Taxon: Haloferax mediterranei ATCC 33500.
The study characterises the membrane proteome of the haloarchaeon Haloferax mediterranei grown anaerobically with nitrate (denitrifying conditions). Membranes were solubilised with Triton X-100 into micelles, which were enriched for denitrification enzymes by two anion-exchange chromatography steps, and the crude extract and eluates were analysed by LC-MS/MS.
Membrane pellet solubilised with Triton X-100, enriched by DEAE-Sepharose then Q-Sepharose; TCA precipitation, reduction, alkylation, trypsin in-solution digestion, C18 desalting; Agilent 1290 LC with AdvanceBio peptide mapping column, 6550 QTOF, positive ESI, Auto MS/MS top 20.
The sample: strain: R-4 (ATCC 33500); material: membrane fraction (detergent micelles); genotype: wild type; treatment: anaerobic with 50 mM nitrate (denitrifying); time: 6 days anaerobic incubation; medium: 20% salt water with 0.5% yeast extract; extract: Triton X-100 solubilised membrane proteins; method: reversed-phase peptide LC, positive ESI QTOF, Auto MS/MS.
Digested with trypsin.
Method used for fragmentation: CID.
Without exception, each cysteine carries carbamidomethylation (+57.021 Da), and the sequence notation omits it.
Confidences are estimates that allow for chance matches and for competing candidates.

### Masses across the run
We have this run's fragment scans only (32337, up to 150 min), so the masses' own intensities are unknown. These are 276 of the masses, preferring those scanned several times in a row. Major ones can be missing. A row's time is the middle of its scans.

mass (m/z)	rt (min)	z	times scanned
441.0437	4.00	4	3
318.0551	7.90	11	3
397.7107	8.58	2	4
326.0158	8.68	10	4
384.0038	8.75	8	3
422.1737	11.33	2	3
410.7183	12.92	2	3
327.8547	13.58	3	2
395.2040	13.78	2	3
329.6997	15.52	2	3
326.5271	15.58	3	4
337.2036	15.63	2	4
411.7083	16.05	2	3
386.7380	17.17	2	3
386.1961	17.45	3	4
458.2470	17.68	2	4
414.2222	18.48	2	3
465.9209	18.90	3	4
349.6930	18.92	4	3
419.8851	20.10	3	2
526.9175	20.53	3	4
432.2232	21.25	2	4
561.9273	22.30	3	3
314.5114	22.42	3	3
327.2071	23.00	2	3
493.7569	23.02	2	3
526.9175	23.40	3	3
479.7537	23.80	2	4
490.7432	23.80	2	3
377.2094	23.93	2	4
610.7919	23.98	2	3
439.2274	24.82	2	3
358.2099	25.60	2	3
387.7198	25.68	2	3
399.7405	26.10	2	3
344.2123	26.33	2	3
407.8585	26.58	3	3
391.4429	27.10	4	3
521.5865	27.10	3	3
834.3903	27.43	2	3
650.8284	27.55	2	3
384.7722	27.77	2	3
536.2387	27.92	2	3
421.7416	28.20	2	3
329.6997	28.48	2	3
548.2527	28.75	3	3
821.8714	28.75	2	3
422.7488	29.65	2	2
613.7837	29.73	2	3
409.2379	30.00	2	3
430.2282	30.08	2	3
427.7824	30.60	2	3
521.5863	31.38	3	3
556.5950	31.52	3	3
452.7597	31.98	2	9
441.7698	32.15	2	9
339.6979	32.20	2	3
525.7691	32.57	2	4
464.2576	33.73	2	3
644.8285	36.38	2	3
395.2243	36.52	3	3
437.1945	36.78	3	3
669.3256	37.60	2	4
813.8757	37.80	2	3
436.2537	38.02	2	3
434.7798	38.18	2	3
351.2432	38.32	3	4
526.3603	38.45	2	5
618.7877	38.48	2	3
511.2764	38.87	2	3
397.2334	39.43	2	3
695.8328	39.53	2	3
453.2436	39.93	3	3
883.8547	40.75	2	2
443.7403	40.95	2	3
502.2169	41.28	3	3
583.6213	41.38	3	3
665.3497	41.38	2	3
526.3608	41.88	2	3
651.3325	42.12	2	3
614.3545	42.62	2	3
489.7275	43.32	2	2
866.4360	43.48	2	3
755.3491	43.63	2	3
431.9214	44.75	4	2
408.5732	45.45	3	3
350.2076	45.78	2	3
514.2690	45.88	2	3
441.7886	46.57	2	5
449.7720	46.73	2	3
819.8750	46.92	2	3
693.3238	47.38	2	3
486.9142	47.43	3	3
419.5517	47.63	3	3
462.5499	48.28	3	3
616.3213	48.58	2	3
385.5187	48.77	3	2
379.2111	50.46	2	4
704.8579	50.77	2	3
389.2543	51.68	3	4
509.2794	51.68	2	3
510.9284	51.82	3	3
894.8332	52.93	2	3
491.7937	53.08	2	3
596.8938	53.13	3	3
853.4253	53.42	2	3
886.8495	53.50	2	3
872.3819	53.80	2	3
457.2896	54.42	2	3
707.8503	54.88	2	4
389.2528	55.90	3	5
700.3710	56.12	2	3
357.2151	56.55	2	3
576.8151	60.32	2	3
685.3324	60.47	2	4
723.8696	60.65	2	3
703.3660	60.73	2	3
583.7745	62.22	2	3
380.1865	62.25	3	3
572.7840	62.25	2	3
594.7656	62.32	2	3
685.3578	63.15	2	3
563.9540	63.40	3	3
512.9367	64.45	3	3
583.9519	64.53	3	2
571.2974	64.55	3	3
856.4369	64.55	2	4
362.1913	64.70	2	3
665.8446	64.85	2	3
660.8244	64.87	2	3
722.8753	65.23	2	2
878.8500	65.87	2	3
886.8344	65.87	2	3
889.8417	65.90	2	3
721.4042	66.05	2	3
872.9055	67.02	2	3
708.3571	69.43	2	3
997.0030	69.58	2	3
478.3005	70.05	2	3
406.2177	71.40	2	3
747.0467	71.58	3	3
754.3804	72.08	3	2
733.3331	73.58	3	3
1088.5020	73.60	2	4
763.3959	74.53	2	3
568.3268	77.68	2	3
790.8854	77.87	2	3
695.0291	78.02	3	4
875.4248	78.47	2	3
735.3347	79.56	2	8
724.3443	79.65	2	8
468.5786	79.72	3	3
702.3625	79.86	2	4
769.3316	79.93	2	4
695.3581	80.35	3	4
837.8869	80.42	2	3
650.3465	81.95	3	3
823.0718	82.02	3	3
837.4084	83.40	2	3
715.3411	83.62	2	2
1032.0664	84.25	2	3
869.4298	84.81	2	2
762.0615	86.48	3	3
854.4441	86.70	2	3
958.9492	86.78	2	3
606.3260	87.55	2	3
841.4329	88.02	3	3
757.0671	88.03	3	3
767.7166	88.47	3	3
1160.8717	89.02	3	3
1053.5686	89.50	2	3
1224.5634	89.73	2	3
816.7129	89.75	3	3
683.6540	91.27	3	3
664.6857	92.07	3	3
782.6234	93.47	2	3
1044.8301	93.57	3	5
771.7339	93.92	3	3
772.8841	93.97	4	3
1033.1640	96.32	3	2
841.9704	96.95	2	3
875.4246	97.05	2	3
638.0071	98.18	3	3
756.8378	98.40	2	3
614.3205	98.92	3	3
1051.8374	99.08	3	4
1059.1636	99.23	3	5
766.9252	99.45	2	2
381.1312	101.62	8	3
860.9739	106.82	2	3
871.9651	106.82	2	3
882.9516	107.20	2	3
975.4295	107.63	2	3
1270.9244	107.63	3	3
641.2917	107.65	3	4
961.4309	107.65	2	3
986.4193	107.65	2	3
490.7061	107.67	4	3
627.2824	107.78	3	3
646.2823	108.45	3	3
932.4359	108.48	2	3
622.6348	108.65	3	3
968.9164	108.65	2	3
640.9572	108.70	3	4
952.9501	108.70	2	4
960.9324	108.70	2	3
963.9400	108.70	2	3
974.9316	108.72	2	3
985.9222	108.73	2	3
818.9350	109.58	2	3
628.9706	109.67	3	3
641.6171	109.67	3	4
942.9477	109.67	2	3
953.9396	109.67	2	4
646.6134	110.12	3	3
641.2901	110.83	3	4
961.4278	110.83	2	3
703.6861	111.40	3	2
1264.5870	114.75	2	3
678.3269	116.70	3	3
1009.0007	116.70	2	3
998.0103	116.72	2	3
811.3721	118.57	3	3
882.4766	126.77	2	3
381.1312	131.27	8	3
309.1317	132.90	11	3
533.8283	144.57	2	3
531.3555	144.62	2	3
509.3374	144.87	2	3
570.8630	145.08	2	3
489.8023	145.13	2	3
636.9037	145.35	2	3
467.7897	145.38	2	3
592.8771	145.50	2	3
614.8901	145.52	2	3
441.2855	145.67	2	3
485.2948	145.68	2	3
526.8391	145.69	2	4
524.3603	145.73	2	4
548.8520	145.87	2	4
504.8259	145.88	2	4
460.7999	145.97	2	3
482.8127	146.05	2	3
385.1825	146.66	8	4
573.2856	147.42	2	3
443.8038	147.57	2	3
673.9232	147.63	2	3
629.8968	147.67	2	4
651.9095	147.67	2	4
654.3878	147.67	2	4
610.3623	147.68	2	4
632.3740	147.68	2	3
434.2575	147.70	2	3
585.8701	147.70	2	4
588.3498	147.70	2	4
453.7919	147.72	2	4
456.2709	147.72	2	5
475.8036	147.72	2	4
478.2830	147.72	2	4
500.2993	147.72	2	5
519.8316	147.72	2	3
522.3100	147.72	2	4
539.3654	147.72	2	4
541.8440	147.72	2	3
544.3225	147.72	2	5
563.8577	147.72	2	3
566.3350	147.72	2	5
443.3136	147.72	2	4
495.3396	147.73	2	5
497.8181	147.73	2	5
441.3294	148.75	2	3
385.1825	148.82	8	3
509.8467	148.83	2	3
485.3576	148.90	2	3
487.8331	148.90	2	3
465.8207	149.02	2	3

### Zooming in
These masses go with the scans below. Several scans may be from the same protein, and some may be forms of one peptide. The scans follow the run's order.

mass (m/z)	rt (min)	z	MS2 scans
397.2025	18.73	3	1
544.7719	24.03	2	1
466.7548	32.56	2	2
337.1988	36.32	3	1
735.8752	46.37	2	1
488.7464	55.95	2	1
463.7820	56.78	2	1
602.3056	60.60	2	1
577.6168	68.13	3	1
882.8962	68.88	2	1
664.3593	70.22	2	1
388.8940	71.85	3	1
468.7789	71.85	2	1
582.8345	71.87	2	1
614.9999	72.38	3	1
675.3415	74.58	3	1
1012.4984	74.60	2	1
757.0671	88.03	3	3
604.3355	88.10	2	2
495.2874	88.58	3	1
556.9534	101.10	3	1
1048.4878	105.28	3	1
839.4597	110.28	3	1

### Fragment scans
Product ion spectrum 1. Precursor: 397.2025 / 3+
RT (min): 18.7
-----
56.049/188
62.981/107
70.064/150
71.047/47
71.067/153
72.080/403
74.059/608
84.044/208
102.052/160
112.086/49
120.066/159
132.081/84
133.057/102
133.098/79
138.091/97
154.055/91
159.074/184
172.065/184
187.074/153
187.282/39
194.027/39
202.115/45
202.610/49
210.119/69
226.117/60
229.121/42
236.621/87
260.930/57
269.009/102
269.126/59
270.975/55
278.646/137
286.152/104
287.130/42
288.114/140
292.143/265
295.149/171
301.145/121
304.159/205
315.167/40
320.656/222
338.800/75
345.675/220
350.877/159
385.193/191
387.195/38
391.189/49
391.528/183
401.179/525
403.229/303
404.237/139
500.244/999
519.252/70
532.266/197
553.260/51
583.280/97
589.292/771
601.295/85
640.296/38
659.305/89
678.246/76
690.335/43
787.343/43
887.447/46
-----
Peptide call: REDVTGEVER (90%)
Fragment ions:
imm V 72.080
imm T 74.059
imm E-18 84.044
imm R-17 112.086
int. TG 159.074
y3(2+) 202.115
b2-17 269.126
b2 286.152
y2-17 287.130
b5-18(2+) 292.143
y5(2+) 295.149
b5(2+) 301.145
y2 304.159
b6-18(2+) 320.656
y6(2+) 345.675
precursor-18(3+) 391.189
precursor-17(3+) 391.528
b3 401.179
y3 403.229
b4 500.244
y4 532.266
b5-18 583.280
y5 589.292
b5 601.295
b6-18 640.296
y6 690.335
b7 787.343

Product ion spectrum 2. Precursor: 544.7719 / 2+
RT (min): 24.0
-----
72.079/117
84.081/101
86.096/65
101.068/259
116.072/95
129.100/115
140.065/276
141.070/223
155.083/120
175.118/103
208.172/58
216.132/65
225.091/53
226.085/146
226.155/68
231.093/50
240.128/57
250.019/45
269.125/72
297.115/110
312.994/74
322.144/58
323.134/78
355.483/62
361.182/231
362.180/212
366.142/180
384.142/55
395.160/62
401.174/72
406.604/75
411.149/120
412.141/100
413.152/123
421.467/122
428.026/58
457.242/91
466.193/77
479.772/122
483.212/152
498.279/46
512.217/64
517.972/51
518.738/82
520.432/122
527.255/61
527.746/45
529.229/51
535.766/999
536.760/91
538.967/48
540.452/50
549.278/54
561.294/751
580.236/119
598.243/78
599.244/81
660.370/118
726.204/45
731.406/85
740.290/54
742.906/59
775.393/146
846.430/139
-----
Peptide call: QNADVSIGER (99%)
Fragment ions:
imm V 72.079
imm L/I 86.096
y1 175.118
b3-17 297.115
y3 361.182
b4-17 412.141
y4-17 457.242
precursor-18(2+) 535.766
y5 561.294
b6-17 598.243
y6 660.370
y7 775.393
y8 846.430

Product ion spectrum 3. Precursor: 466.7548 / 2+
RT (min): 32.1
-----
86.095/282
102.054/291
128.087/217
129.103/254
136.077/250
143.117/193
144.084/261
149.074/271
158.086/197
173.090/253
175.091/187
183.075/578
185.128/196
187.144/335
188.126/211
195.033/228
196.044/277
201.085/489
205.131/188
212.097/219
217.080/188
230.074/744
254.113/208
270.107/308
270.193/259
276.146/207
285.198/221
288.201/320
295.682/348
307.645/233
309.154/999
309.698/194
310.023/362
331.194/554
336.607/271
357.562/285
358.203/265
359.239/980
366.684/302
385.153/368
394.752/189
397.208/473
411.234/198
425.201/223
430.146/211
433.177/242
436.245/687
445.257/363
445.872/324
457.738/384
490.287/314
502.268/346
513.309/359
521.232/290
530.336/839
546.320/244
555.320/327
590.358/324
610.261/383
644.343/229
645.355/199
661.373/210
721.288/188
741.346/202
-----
Peptide call: EAAMK(carb)ALR (90%)
Fragment ions:
imm L/I 86.095
a1 102.054
a2 173.090
b2-18 183.075
b2 201.085
b3-18 254.113
y2 288.201
y5(2+) 331.194
y6-17(2+) 358.203
y3 359.239
b4-18 385.153
precursor-18(2+) 457.738
y4-17 513.309
y4 530.336
y5-17 644.343
y5 661.373
b7-17 741.346

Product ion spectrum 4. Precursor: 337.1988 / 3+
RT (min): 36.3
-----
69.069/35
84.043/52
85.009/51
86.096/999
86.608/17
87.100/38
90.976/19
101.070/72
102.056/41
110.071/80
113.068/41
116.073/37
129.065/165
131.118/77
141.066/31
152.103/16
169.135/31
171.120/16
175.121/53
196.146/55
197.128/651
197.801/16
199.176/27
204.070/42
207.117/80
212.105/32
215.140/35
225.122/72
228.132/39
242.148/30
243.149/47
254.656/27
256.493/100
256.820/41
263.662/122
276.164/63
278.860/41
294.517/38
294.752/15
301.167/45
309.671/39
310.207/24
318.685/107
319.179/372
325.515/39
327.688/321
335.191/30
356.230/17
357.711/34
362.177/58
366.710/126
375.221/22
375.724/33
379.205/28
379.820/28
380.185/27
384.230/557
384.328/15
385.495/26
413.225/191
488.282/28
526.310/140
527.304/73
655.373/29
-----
Peptide call: EILQIHTR (99%)
Fragment ions:
imm E-18 84.043
imm L/I 86.096
imm L/I iso1 87.100
imm Q 101.070
a1 102.056
imm H 110.071
y1 175.121
y3(2+) 207.117
a2 215.140
b2-18 225.122
int. LQ 242.148
y4-18(2+) 254.656
y4(2+) 263.662
y2 276.164
y5-18(2+) 318.685
y5(2+) 327.688
y6-18(2+) 375.221
y6(2+) 384.230
y3 413.225
y4 526.310

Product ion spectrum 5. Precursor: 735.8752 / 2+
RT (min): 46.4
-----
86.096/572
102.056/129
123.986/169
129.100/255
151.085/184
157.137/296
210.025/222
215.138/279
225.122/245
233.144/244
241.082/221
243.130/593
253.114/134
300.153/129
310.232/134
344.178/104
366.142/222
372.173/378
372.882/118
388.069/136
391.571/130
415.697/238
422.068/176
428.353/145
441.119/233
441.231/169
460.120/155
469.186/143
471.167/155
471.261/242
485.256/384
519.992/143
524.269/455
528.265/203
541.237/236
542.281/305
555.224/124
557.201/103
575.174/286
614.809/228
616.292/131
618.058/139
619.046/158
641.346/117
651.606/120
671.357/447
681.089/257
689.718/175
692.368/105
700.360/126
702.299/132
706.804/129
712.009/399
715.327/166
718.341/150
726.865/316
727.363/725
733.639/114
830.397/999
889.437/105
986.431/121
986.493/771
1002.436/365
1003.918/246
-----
Peptide call: EIEIGVPDEEGRK (99%)
Fragment ions:
imm L/I 86.096
a1 102.056
y1-18 129.100
a2 215.138
b2-18 225.122
b2 243.130
int. EIG 300.153
a3 344.178
b3 372.173
y7(2+) 415.697
int. PDEE 471.167
y4-18 471.261
b4 485.256
b5-18 524.269
b5 542.281
y11(2+) 614.809
b6 641.346
y12(2+) 671.357
y6-18 715.327
precursor-18(2+) 726.865
precursor-17(2+) 727.363
y7 830.397
y9 986.493

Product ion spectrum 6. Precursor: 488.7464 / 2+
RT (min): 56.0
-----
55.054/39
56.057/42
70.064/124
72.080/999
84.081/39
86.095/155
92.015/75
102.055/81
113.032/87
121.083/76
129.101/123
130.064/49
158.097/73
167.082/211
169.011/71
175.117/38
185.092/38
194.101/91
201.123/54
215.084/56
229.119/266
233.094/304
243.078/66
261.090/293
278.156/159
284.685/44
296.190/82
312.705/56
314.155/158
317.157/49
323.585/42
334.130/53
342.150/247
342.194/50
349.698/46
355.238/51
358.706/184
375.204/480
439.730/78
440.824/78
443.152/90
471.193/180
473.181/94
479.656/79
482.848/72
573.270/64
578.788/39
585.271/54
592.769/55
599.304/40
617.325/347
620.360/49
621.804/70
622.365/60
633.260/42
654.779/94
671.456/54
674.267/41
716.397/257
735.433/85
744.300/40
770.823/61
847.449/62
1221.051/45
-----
Peptide call: EMVELPMK (95%)
Fragment ions:
imm P 70.064
imm V 72.080
imm K-17 84.081
imm L/I 86.095
a1 102.055
y1-18 129.101
int. VE-28 201.123
int. VE 229.119
a2 233.094
b2-18 243.078
b2 261.090
y2 278.156
b3-18 342.150
y6-18(2+) 349.698
y6(2+) 358.706
y3 375.204
b4-18 471.193
y5 617.325
y6 716.397
y7 847.449

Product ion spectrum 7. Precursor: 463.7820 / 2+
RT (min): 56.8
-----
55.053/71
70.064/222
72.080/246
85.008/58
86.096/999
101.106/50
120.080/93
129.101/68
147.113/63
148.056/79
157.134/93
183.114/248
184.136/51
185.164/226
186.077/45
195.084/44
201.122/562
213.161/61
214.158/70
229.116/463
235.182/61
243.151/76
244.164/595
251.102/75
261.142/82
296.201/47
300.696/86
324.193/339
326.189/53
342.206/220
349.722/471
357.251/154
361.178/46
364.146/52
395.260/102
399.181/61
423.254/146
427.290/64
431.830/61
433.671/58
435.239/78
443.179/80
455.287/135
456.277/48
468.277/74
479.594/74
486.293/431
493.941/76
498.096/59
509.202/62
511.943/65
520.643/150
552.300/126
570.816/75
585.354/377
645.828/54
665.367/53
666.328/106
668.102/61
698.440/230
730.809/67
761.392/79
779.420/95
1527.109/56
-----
Peptide call: EVLVEIPK (99%)
Fragment ions:
imm P 70.064
imm V 72.080
imm L/I 86.096
imm K 101.106
y1-18 129.101
y1 147.113
a2 201.122
b2 229.116
y2 244.164
b3-18 324.193
b3 342.206
y6(2+) 349.722
y3 357.251
b4-18 423.254
int. LVEI 455.287
y4-18 468.277
y4 486.293
b5-18 552.300
y5 585.354
y6 698.440

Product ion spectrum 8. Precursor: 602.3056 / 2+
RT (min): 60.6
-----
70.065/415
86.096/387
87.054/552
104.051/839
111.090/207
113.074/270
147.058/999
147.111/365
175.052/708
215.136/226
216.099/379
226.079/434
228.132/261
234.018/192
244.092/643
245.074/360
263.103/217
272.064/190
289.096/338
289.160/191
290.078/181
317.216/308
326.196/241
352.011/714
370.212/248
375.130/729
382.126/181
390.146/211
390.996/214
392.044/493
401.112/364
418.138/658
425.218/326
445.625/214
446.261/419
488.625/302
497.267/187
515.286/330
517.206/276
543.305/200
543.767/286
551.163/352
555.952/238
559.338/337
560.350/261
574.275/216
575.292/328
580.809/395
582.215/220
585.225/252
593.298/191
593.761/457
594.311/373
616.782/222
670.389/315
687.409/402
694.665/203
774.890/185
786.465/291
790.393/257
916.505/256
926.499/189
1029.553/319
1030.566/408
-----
Peptide call: (carb)-MNEVQLEVAK (90%)
Fragment ions:
imm L/I 86.096
imm N 87.054
imm M 104.051
a1 147.058
y1 147.111
b1 175.052
b2 289.096
y3 317.216
a3 390.146
b3-17 401.112
b3 418.138
y4 446.261
y9(2+) 515.286
b4 517.206
y5 559.338
precursor-18(2+) 593.298
y6-17 670.389
y6 687.409
y7 786.465
y9 1029.553
y9 iso1 1030.566

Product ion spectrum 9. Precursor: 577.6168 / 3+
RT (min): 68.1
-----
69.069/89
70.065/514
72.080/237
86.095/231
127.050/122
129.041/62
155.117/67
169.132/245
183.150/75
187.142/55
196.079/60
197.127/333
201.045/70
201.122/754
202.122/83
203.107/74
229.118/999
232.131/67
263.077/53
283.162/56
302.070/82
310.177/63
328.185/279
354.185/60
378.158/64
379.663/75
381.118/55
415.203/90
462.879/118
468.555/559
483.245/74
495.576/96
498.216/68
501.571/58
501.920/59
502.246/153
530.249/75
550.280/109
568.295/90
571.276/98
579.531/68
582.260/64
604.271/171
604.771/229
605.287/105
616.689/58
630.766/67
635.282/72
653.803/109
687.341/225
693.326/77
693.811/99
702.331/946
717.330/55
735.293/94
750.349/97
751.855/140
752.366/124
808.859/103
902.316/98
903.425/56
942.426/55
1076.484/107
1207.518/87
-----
Peptide call: DIVPVMSSTNHPFMR (99%)
Fragment ions:
imm P 70.065
imm V 72.080
imm L/I 86.095
int. VP-28 169.132
int. VP 197.127
a2 201.122
b2 229.118
b3-18 310.177
b3 328.185
int. PVMS 415.203
y12(3+) 468.555
y4 550.280
y10(2+) 604.271
y10(2+) iso1 604.771
y11(2+) 653.803
y5 687.341
y12-18(2+) 693.326
y12-17(2+) 693.811
y12(2+) 702.331
y13(2+) 751.855
y9 1076.484
y10 1207.518

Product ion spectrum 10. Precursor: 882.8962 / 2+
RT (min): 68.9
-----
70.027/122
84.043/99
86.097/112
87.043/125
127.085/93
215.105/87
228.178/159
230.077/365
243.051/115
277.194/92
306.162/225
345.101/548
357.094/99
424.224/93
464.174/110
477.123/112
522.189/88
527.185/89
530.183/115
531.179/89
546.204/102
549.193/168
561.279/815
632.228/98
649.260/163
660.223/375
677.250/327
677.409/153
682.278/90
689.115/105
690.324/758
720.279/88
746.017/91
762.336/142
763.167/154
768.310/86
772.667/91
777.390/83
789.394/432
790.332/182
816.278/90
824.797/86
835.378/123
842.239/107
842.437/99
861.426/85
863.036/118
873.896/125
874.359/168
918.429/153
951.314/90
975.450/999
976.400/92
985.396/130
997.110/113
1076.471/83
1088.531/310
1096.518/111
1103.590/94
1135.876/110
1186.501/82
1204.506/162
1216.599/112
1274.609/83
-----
Peptide call: NDDFGGALGEVEPSAMR (99%)
Fragment ions:
imm E-18 84.043
imm L/I 86.097
b2 230.077
y2 306.162
b3 345.101
b5-18 531.179
b5 549.193
y5 561.279
a7 649.260
b7-17 660.223
b7 677.250
y6 690.324
a8 762.336
y7 789.394
b8 790.332
precursor-18(2+) 873.896
y8 918.429
y9 975.450
b10 976.400
y10 1088.531
b12-18 1186.501
b12 1204.506
y12 1216.599

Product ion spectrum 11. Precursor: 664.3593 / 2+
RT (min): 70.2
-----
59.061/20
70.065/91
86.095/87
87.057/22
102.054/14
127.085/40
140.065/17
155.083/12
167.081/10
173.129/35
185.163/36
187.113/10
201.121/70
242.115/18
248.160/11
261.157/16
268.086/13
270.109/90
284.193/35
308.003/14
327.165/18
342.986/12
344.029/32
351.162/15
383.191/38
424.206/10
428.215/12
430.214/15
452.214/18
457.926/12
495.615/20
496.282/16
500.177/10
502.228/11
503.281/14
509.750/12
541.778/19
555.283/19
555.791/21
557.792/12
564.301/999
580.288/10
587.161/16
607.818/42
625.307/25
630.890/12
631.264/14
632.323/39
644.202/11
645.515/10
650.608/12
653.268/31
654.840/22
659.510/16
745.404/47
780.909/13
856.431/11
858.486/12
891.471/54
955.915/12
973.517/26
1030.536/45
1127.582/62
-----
Peptide call: LSPGDIIEIEGGK (99%)
Fragment ions:
imm P 70.065
imm L/I 86.095
imm E 102.054
int. PG-28 127.085
int. PG 155.083
a2 173.129
b2 201.121
int. SPG 242.115
y3 261.157
int. PGD 270.109
int. PGDI 383.191
b5-18 452.214
y5 503.281
y11-17(2+) 555.791
y11(2+) 564.301
y12(2+) 607.818
y6 632.323
y7 745.404
y8 858.486
y9 973.517
y10 1030.536
y11 1127.582

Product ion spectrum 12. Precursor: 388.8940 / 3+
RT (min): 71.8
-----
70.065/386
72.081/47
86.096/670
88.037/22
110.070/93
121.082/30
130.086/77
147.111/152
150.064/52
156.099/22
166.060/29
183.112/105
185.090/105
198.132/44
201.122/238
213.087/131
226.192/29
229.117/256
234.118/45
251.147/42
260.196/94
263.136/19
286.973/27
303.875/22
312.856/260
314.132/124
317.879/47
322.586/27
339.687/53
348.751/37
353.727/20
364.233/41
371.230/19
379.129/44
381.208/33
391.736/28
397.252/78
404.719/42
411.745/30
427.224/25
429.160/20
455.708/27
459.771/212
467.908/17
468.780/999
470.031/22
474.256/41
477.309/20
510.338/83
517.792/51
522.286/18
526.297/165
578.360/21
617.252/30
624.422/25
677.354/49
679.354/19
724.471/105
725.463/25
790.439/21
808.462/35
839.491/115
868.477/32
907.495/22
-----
Peptide call: LDPDTLLHLK (99%)
Fragment ions:
imm P 70.065
imm L/I 86.096
imm H 110.070
y1-17 130.086
y1 147.111
int. DP-28 185.090
a2 201.122
int. DP 213.087
b2 229.117
y2 260.196
y8(3+) 312.856
int. PDT 314.132
y6-18(2+) 353.727
int. LLH 364.233
y3 397.252
y7-17(2+) 411.745
int. DPDT 429.160
y8-18(2+) 459.771
y8(2+) 468.780
y4 510.338
y9(2+) 526.297
int. PDTLLH 677.354
y6 724.471
y7 839.491

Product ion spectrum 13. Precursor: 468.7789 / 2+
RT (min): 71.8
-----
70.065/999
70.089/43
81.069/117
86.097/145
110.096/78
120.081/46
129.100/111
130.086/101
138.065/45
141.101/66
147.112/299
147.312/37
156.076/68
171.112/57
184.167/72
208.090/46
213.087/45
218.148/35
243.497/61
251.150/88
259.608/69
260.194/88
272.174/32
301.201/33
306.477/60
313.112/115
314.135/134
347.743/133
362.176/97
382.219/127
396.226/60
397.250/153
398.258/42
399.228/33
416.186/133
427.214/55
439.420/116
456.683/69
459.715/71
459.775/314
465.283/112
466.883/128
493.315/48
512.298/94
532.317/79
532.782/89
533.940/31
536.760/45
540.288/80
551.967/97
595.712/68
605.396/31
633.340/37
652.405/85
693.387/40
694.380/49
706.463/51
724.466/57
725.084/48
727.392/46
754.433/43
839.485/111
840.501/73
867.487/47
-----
Against scan 12, the neutral mass is about 228.12 Da lighter. The peaks in common include that scan's y1, y2, y3, y6 and y7.
Peptide call: PDTLLHLK (99%)
Fragment ions:
imm P 70.065
imm L/I 86.097
y1-18 129.100
y1-17 130.086
y1 147.112
b2 213.087
y2 260.194
b3 314.135
y3 397.250
b4 427.214
precursor-18(2+) 459.775
y4-17 493.315
b5 540.288
y6-18 706.463
y6 724.466
y7 839.485

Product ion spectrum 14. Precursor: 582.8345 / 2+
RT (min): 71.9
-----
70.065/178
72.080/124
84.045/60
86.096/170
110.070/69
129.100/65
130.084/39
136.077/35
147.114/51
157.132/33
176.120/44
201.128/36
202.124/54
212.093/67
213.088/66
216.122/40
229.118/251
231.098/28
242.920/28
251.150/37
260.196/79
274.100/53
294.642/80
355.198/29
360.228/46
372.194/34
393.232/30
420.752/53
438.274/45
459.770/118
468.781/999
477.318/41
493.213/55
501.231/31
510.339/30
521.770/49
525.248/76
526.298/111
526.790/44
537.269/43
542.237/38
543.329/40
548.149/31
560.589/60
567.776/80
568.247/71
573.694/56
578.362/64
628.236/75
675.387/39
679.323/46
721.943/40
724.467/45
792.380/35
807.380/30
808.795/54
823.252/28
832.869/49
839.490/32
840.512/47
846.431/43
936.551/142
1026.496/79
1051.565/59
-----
Same neutral mass as scan 12, at another charge and at about the same time. Recurring here: scan 12's b2, y1, y2, y4, y6, y7, y8(2+) and y9(2+).
Peptide call: LDPDTLLHLK (99%)
Fragment ions:
imm P 70.065
imm L/I 86.096
imm H 110.070
y1-18 129.100
y1-17 130.084
y1 147.114
int. DP 213.088
b2 229.118
int. LH 251.150
y2 260.196
y8-18(2+) 459.770
y8(2+) 468.781
int. LLHL 477.318
y4 510.339
y9(2+) 526.298
b5 542.237
y6 724.467
y7 839.490
y8 936.551
y9 1051.565

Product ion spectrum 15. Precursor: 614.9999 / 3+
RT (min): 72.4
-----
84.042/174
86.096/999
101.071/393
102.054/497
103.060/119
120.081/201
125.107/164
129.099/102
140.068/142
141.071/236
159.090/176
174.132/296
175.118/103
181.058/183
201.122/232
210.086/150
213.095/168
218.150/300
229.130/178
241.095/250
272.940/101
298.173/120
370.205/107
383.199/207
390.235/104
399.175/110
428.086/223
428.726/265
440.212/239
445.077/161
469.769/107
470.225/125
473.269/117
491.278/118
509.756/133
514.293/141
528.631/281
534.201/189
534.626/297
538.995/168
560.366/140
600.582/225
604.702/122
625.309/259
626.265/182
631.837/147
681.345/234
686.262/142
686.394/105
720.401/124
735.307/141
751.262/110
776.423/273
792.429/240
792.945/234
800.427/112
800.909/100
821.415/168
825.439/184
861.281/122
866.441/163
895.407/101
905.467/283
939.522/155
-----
Peptide call: LSPGDIIEIEGGK(carb)TTAAK (90%)
Fragment ions:
imm L/I 86.096
imm E 102.054
b2 201.122
y2 218.150
b3 298.173
y4 390.235
b5 470.225
y5-18 473.269
y5 491.278
y8 776.423
b8 825.439
y9 905.467

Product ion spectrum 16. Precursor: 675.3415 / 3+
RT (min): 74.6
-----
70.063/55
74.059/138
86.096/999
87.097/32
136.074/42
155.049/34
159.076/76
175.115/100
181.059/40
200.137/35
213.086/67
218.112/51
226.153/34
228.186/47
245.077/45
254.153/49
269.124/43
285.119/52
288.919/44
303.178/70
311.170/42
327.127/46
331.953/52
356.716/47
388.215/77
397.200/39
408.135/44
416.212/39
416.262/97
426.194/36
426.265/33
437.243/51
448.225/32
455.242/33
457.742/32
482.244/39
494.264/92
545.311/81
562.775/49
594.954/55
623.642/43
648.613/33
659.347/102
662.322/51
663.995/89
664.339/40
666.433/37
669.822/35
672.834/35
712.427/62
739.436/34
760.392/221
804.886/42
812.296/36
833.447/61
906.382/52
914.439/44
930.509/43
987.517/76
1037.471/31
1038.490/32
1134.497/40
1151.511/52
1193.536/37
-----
Peptide call: TGSGITYEDIGGLTNEIQR (90%)
Fragment ions:
a1 74.059
imm L/I 86.096
imm Y 136.074
b2 159.076
a3 218.112
int. ED 245.077
b4-18 285.119
y2 303.178
b5 416.212
y3 416.262
y7(2+) 437.243
y9(2+) 494.264
y4 545.311
y5 659.347
b7-18 662.322
y12-17(2+) 664.339
y12(2+) 672.834
y6 760.392
y14(2+) 804.886
b9-18 906.382
y8 930.509
y9 987.517
b10 1037.471
b12 1151.511

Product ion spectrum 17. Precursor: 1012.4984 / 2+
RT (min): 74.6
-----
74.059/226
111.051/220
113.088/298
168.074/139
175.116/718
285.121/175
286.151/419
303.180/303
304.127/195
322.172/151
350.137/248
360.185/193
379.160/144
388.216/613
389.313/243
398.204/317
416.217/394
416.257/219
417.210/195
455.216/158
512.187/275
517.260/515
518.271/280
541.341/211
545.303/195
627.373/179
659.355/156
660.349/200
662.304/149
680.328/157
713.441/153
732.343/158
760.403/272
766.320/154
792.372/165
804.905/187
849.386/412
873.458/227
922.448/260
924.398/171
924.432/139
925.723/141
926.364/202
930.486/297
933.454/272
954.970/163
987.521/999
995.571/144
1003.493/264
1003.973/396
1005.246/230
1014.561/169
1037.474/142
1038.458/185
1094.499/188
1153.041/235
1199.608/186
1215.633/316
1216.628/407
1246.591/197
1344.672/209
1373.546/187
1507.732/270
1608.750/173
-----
Same neutral mass as scan 16, at another charge and at about the same time. Shared peaks include scan 16's b5, b10, y2, y3, y4, y5, y6 and y9.
Peptide call: TGSGITYEDIGGLTNEIQR (99%)
Fragment ions:
a1 74.059
y1 175.116
b4-18 285.121
y2-17 286.151
y2 303.180
a5 388.216
b5-18 398.204
b5 416.217
y3 416.257
b6 517.260
y4 545.303
y5 659.355
b7-18 662.304
b7 680.328
y6 760.403
y14(2+) 804.905
b9 924.398
y8 930.486
y17(2+) 933.454
y9 987.521
precursor-18(2+) 1003.493
precursor-17(2+) 1003.973
b10 1037.474
b11 1094.499
y11 1215.633
y11 iso1 1216.628
b13-18 1246.591
y12 1344.672
y13 1507.732
b16 1608.750

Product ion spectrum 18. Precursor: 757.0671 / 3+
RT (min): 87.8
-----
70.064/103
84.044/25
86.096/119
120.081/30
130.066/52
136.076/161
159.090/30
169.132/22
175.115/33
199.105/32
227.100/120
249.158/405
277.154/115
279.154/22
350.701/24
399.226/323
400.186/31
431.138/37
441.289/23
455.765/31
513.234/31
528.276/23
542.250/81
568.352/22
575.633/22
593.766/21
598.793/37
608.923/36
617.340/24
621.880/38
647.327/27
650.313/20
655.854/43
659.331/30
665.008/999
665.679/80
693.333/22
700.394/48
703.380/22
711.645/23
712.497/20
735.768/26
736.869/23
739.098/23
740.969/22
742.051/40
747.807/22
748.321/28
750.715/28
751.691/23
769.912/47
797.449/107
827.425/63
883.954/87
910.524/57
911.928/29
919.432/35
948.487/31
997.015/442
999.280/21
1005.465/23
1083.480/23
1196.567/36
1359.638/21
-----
Peptide call: YLPEIDLDREDIPPSLIDR (90%)
Fragment ions:
imm P 70.064
imm E-18 84.044
imm L/I 86.096
imm Y 136.076
int. PE-28 199.105
int. PE 227.100
a2 249.158
b2 277.154
y6(2+) 350.701
y7(2+) 399.226
y8(2+) 455.765
y11(2+) 655.854
y17(3+) 665.008
y6 700.394
b12(2+) 736.869
y13(2+) 769.912
y7 797.449
y14(2+) 827.425
y15(2+) 883.954
y8 910.524
y16(2+) 948.487
y17(2+) 997.015
b11 1359.638

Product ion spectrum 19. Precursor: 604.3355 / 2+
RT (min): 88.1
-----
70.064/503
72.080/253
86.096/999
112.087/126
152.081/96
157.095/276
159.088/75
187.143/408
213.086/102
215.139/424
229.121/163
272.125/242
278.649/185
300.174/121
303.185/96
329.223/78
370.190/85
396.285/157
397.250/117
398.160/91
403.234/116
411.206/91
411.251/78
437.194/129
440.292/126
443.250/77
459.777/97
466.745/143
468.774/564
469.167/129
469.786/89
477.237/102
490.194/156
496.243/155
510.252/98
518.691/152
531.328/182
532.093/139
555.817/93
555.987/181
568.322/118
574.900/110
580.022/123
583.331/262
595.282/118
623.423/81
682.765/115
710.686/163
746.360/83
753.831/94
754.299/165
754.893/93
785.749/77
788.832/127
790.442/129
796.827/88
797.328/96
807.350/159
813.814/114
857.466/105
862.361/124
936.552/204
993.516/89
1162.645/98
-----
Peptide call: no reliable match

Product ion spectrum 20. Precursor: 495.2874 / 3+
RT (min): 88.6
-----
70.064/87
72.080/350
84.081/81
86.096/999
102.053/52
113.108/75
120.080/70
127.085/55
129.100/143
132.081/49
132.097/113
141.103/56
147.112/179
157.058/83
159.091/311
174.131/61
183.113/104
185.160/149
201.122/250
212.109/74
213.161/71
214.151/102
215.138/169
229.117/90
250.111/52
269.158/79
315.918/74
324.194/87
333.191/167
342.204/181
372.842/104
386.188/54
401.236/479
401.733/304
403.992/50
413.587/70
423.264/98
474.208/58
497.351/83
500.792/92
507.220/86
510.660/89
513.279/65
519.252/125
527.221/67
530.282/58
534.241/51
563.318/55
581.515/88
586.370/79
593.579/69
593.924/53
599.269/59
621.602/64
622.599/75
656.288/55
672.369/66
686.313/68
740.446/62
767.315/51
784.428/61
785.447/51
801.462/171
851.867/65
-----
Peptide call: EVLVEIPK(carb)VTWK (40%)
Fragment ions:
imm P 70.064
imm V 72.080
imm K-17 84.081
imm L/I 86.096
a1 102.053
y1-18 129.100
y1 147.112
imm W 159.091
a2 201.122
int. VL 213.161
b2 229.117
b3-18 324.194
y2 333.191
b3 342.204
y6(2+) 401.236
b4-18 423.264
y9-17(2+) 563.318
y6-17 784.428
y6 801.462

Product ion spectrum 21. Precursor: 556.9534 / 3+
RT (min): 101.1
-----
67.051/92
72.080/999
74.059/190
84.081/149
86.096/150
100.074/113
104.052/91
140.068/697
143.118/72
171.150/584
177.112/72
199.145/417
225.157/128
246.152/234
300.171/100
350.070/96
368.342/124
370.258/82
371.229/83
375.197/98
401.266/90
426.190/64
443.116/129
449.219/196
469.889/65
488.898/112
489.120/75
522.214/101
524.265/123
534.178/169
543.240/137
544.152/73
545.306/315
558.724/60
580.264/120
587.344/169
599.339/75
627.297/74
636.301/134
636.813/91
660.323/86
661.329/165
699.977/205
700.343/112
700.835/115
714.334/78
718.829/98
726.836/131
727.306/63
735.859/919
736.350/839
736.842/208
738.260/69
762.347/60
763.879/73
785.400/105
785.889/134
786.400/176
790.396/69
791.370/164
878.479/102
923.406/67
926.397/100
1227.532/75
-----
Peptide call: none found

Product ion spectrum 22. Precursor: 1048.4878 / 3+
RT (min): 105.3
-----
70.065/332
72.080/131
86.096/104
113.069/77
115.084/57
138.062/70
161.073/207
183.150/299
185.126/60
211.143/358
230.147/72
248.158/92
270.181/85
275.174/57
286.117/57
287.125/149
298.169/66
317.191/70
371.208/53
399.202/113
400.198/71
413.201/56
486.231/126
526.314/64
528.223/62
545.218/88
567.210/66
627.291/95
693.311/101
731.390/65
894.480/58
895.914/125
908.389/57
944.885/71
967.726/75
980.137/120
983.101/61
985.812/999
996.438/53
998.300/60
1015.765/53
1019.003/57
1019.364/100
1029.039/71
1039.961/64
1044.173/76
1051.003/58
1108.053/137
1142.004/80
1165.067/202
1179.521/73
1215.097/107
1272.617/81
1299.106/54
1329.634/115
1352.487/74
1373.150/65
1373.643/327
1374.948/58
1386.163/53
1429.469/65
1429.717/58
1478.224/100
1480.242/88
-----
Peptide call: GMPLSDDVDLNNLADDTHGFVGADIEALTK (60%)
Fragment ions:
imm P 70.065
imm V 72.080
imm L/I 86.096
a2 161.073
y2-18 230.147
y2 248.158
b3 286.117
a4 371.208
b4 399.202
int. PLSD 413.201
b5 486.231
int. PLSDD 528.223
int. PLSDDV 627.291
y28(3+) 985.812
y20(2+) 1051.003
y22(2+) 1165.067
y25(2+) 1329.634
y26(2+) 1373.150
y27(2+) 1429.717
y28(2+) 1478.224

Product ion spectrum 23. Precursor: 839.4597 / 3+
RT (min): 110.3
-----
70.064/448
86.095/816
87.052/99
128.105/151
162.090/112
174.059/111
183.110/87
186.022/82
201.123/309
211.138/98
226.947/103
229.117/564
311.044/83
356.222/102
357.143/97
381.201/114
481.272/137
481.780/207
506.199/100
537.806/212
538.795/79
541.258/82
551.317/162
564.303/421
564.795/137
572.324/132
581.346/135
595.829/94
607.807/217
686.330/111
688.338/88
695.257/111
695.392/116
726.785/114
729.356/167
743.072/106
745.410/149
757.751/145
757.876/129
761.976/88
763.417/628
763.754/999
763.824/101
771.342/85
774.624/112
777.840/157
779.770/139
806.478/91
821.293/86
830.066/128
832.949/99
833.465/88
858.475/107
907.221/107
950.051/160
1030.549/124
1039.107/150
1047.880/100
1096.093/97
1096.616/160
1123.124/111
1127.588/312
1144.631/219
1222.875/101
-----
Peptide call: LDPDTLLHLK(carb)LSPGDIIEIEGGK (30%)
Fragment ions:
imm P 70.064
imm L/I 86.095
a2 201.123
b2 229.117
int. SPGD 357.143
y11(2+) 564.303
y12(2+) 607.807
b12(2+) 695.392
y7 745.410
b14-18(2+) 763.417
precursor-18(3+) 833.465
y10 1030.549
y20(2+) 1096.093
y11 1127.588
y21(2+) 1144.631

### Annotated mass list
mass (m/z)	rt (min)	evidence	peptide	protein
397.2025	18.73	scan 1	REDVTGEVER	aaa
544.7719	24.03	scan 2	QNADVSIGER	aaa
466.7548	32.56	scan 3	EAAMK(carb)ALR	aaa
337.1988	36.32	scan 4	EILQIHTR	aaa
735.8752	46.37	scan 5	EIEIGVPDEEGRK	aaa
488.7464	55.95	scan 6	EMVELPMK	aaa
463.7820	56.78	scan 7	EVLVEIPK	aaa
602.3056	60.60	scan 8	(carb)-MNEVQLEVAK	aaa
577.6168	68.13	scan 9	DIVPVMSSTNHPFMR	aaa
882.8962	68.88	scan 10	NDDFGGALGEVEPSAMR	aaa
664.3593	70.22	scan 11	LSPGDIIEIEGGK	aaa
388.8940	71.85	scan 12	LDPDTLLHLK	aaa
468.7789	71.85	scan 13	PDTLLHLK	aaa
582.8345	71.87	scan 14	LDPDTLLHLK	aaa
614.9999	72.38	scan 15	LSPGDIIEIEGGK(carb)TTAAK	aaa
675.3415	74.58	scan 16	TGSGITYEDIGGLTNEIQR	aaa
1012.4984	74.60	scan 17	TGSGITYEDIGGLTNEIQR	aaa
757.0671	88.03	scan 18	YLPEIDLDREDIPPSLIDR	aaa
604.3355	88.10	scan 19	unknown	-
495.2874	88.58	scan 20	EVLVEIPK(carb)VTWK (only a guess)	aaa, if the peptide is right
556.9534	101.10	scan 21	unknown	-
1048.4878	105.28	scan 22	GMPLSDDVDLNNLADDTHGFVGADIEALTK (uncertain)	aaa, if the peptide is right
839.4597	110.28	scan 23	LDPDTLLHLK(carb)LSPGDIIEIEGGK (only a guess)	aaa, if the peptide is right

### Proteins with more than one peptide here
- Scans 1, 2, 3, 4, 5, 6, 7, 8, 9, 10, 11, 12, 13, 14, 15, 16, 17 and 18: 16 peptides of AAA family ATPase (aaa, I3R764). These scans cover residues 1-10, 23-50, 72-81, 128-142, 182-200, 203-210, 298-307, 351-371, 402-409, 411-429 and 434-458 of its 742 residues. Scans 20, 22 and 23 may belong here too.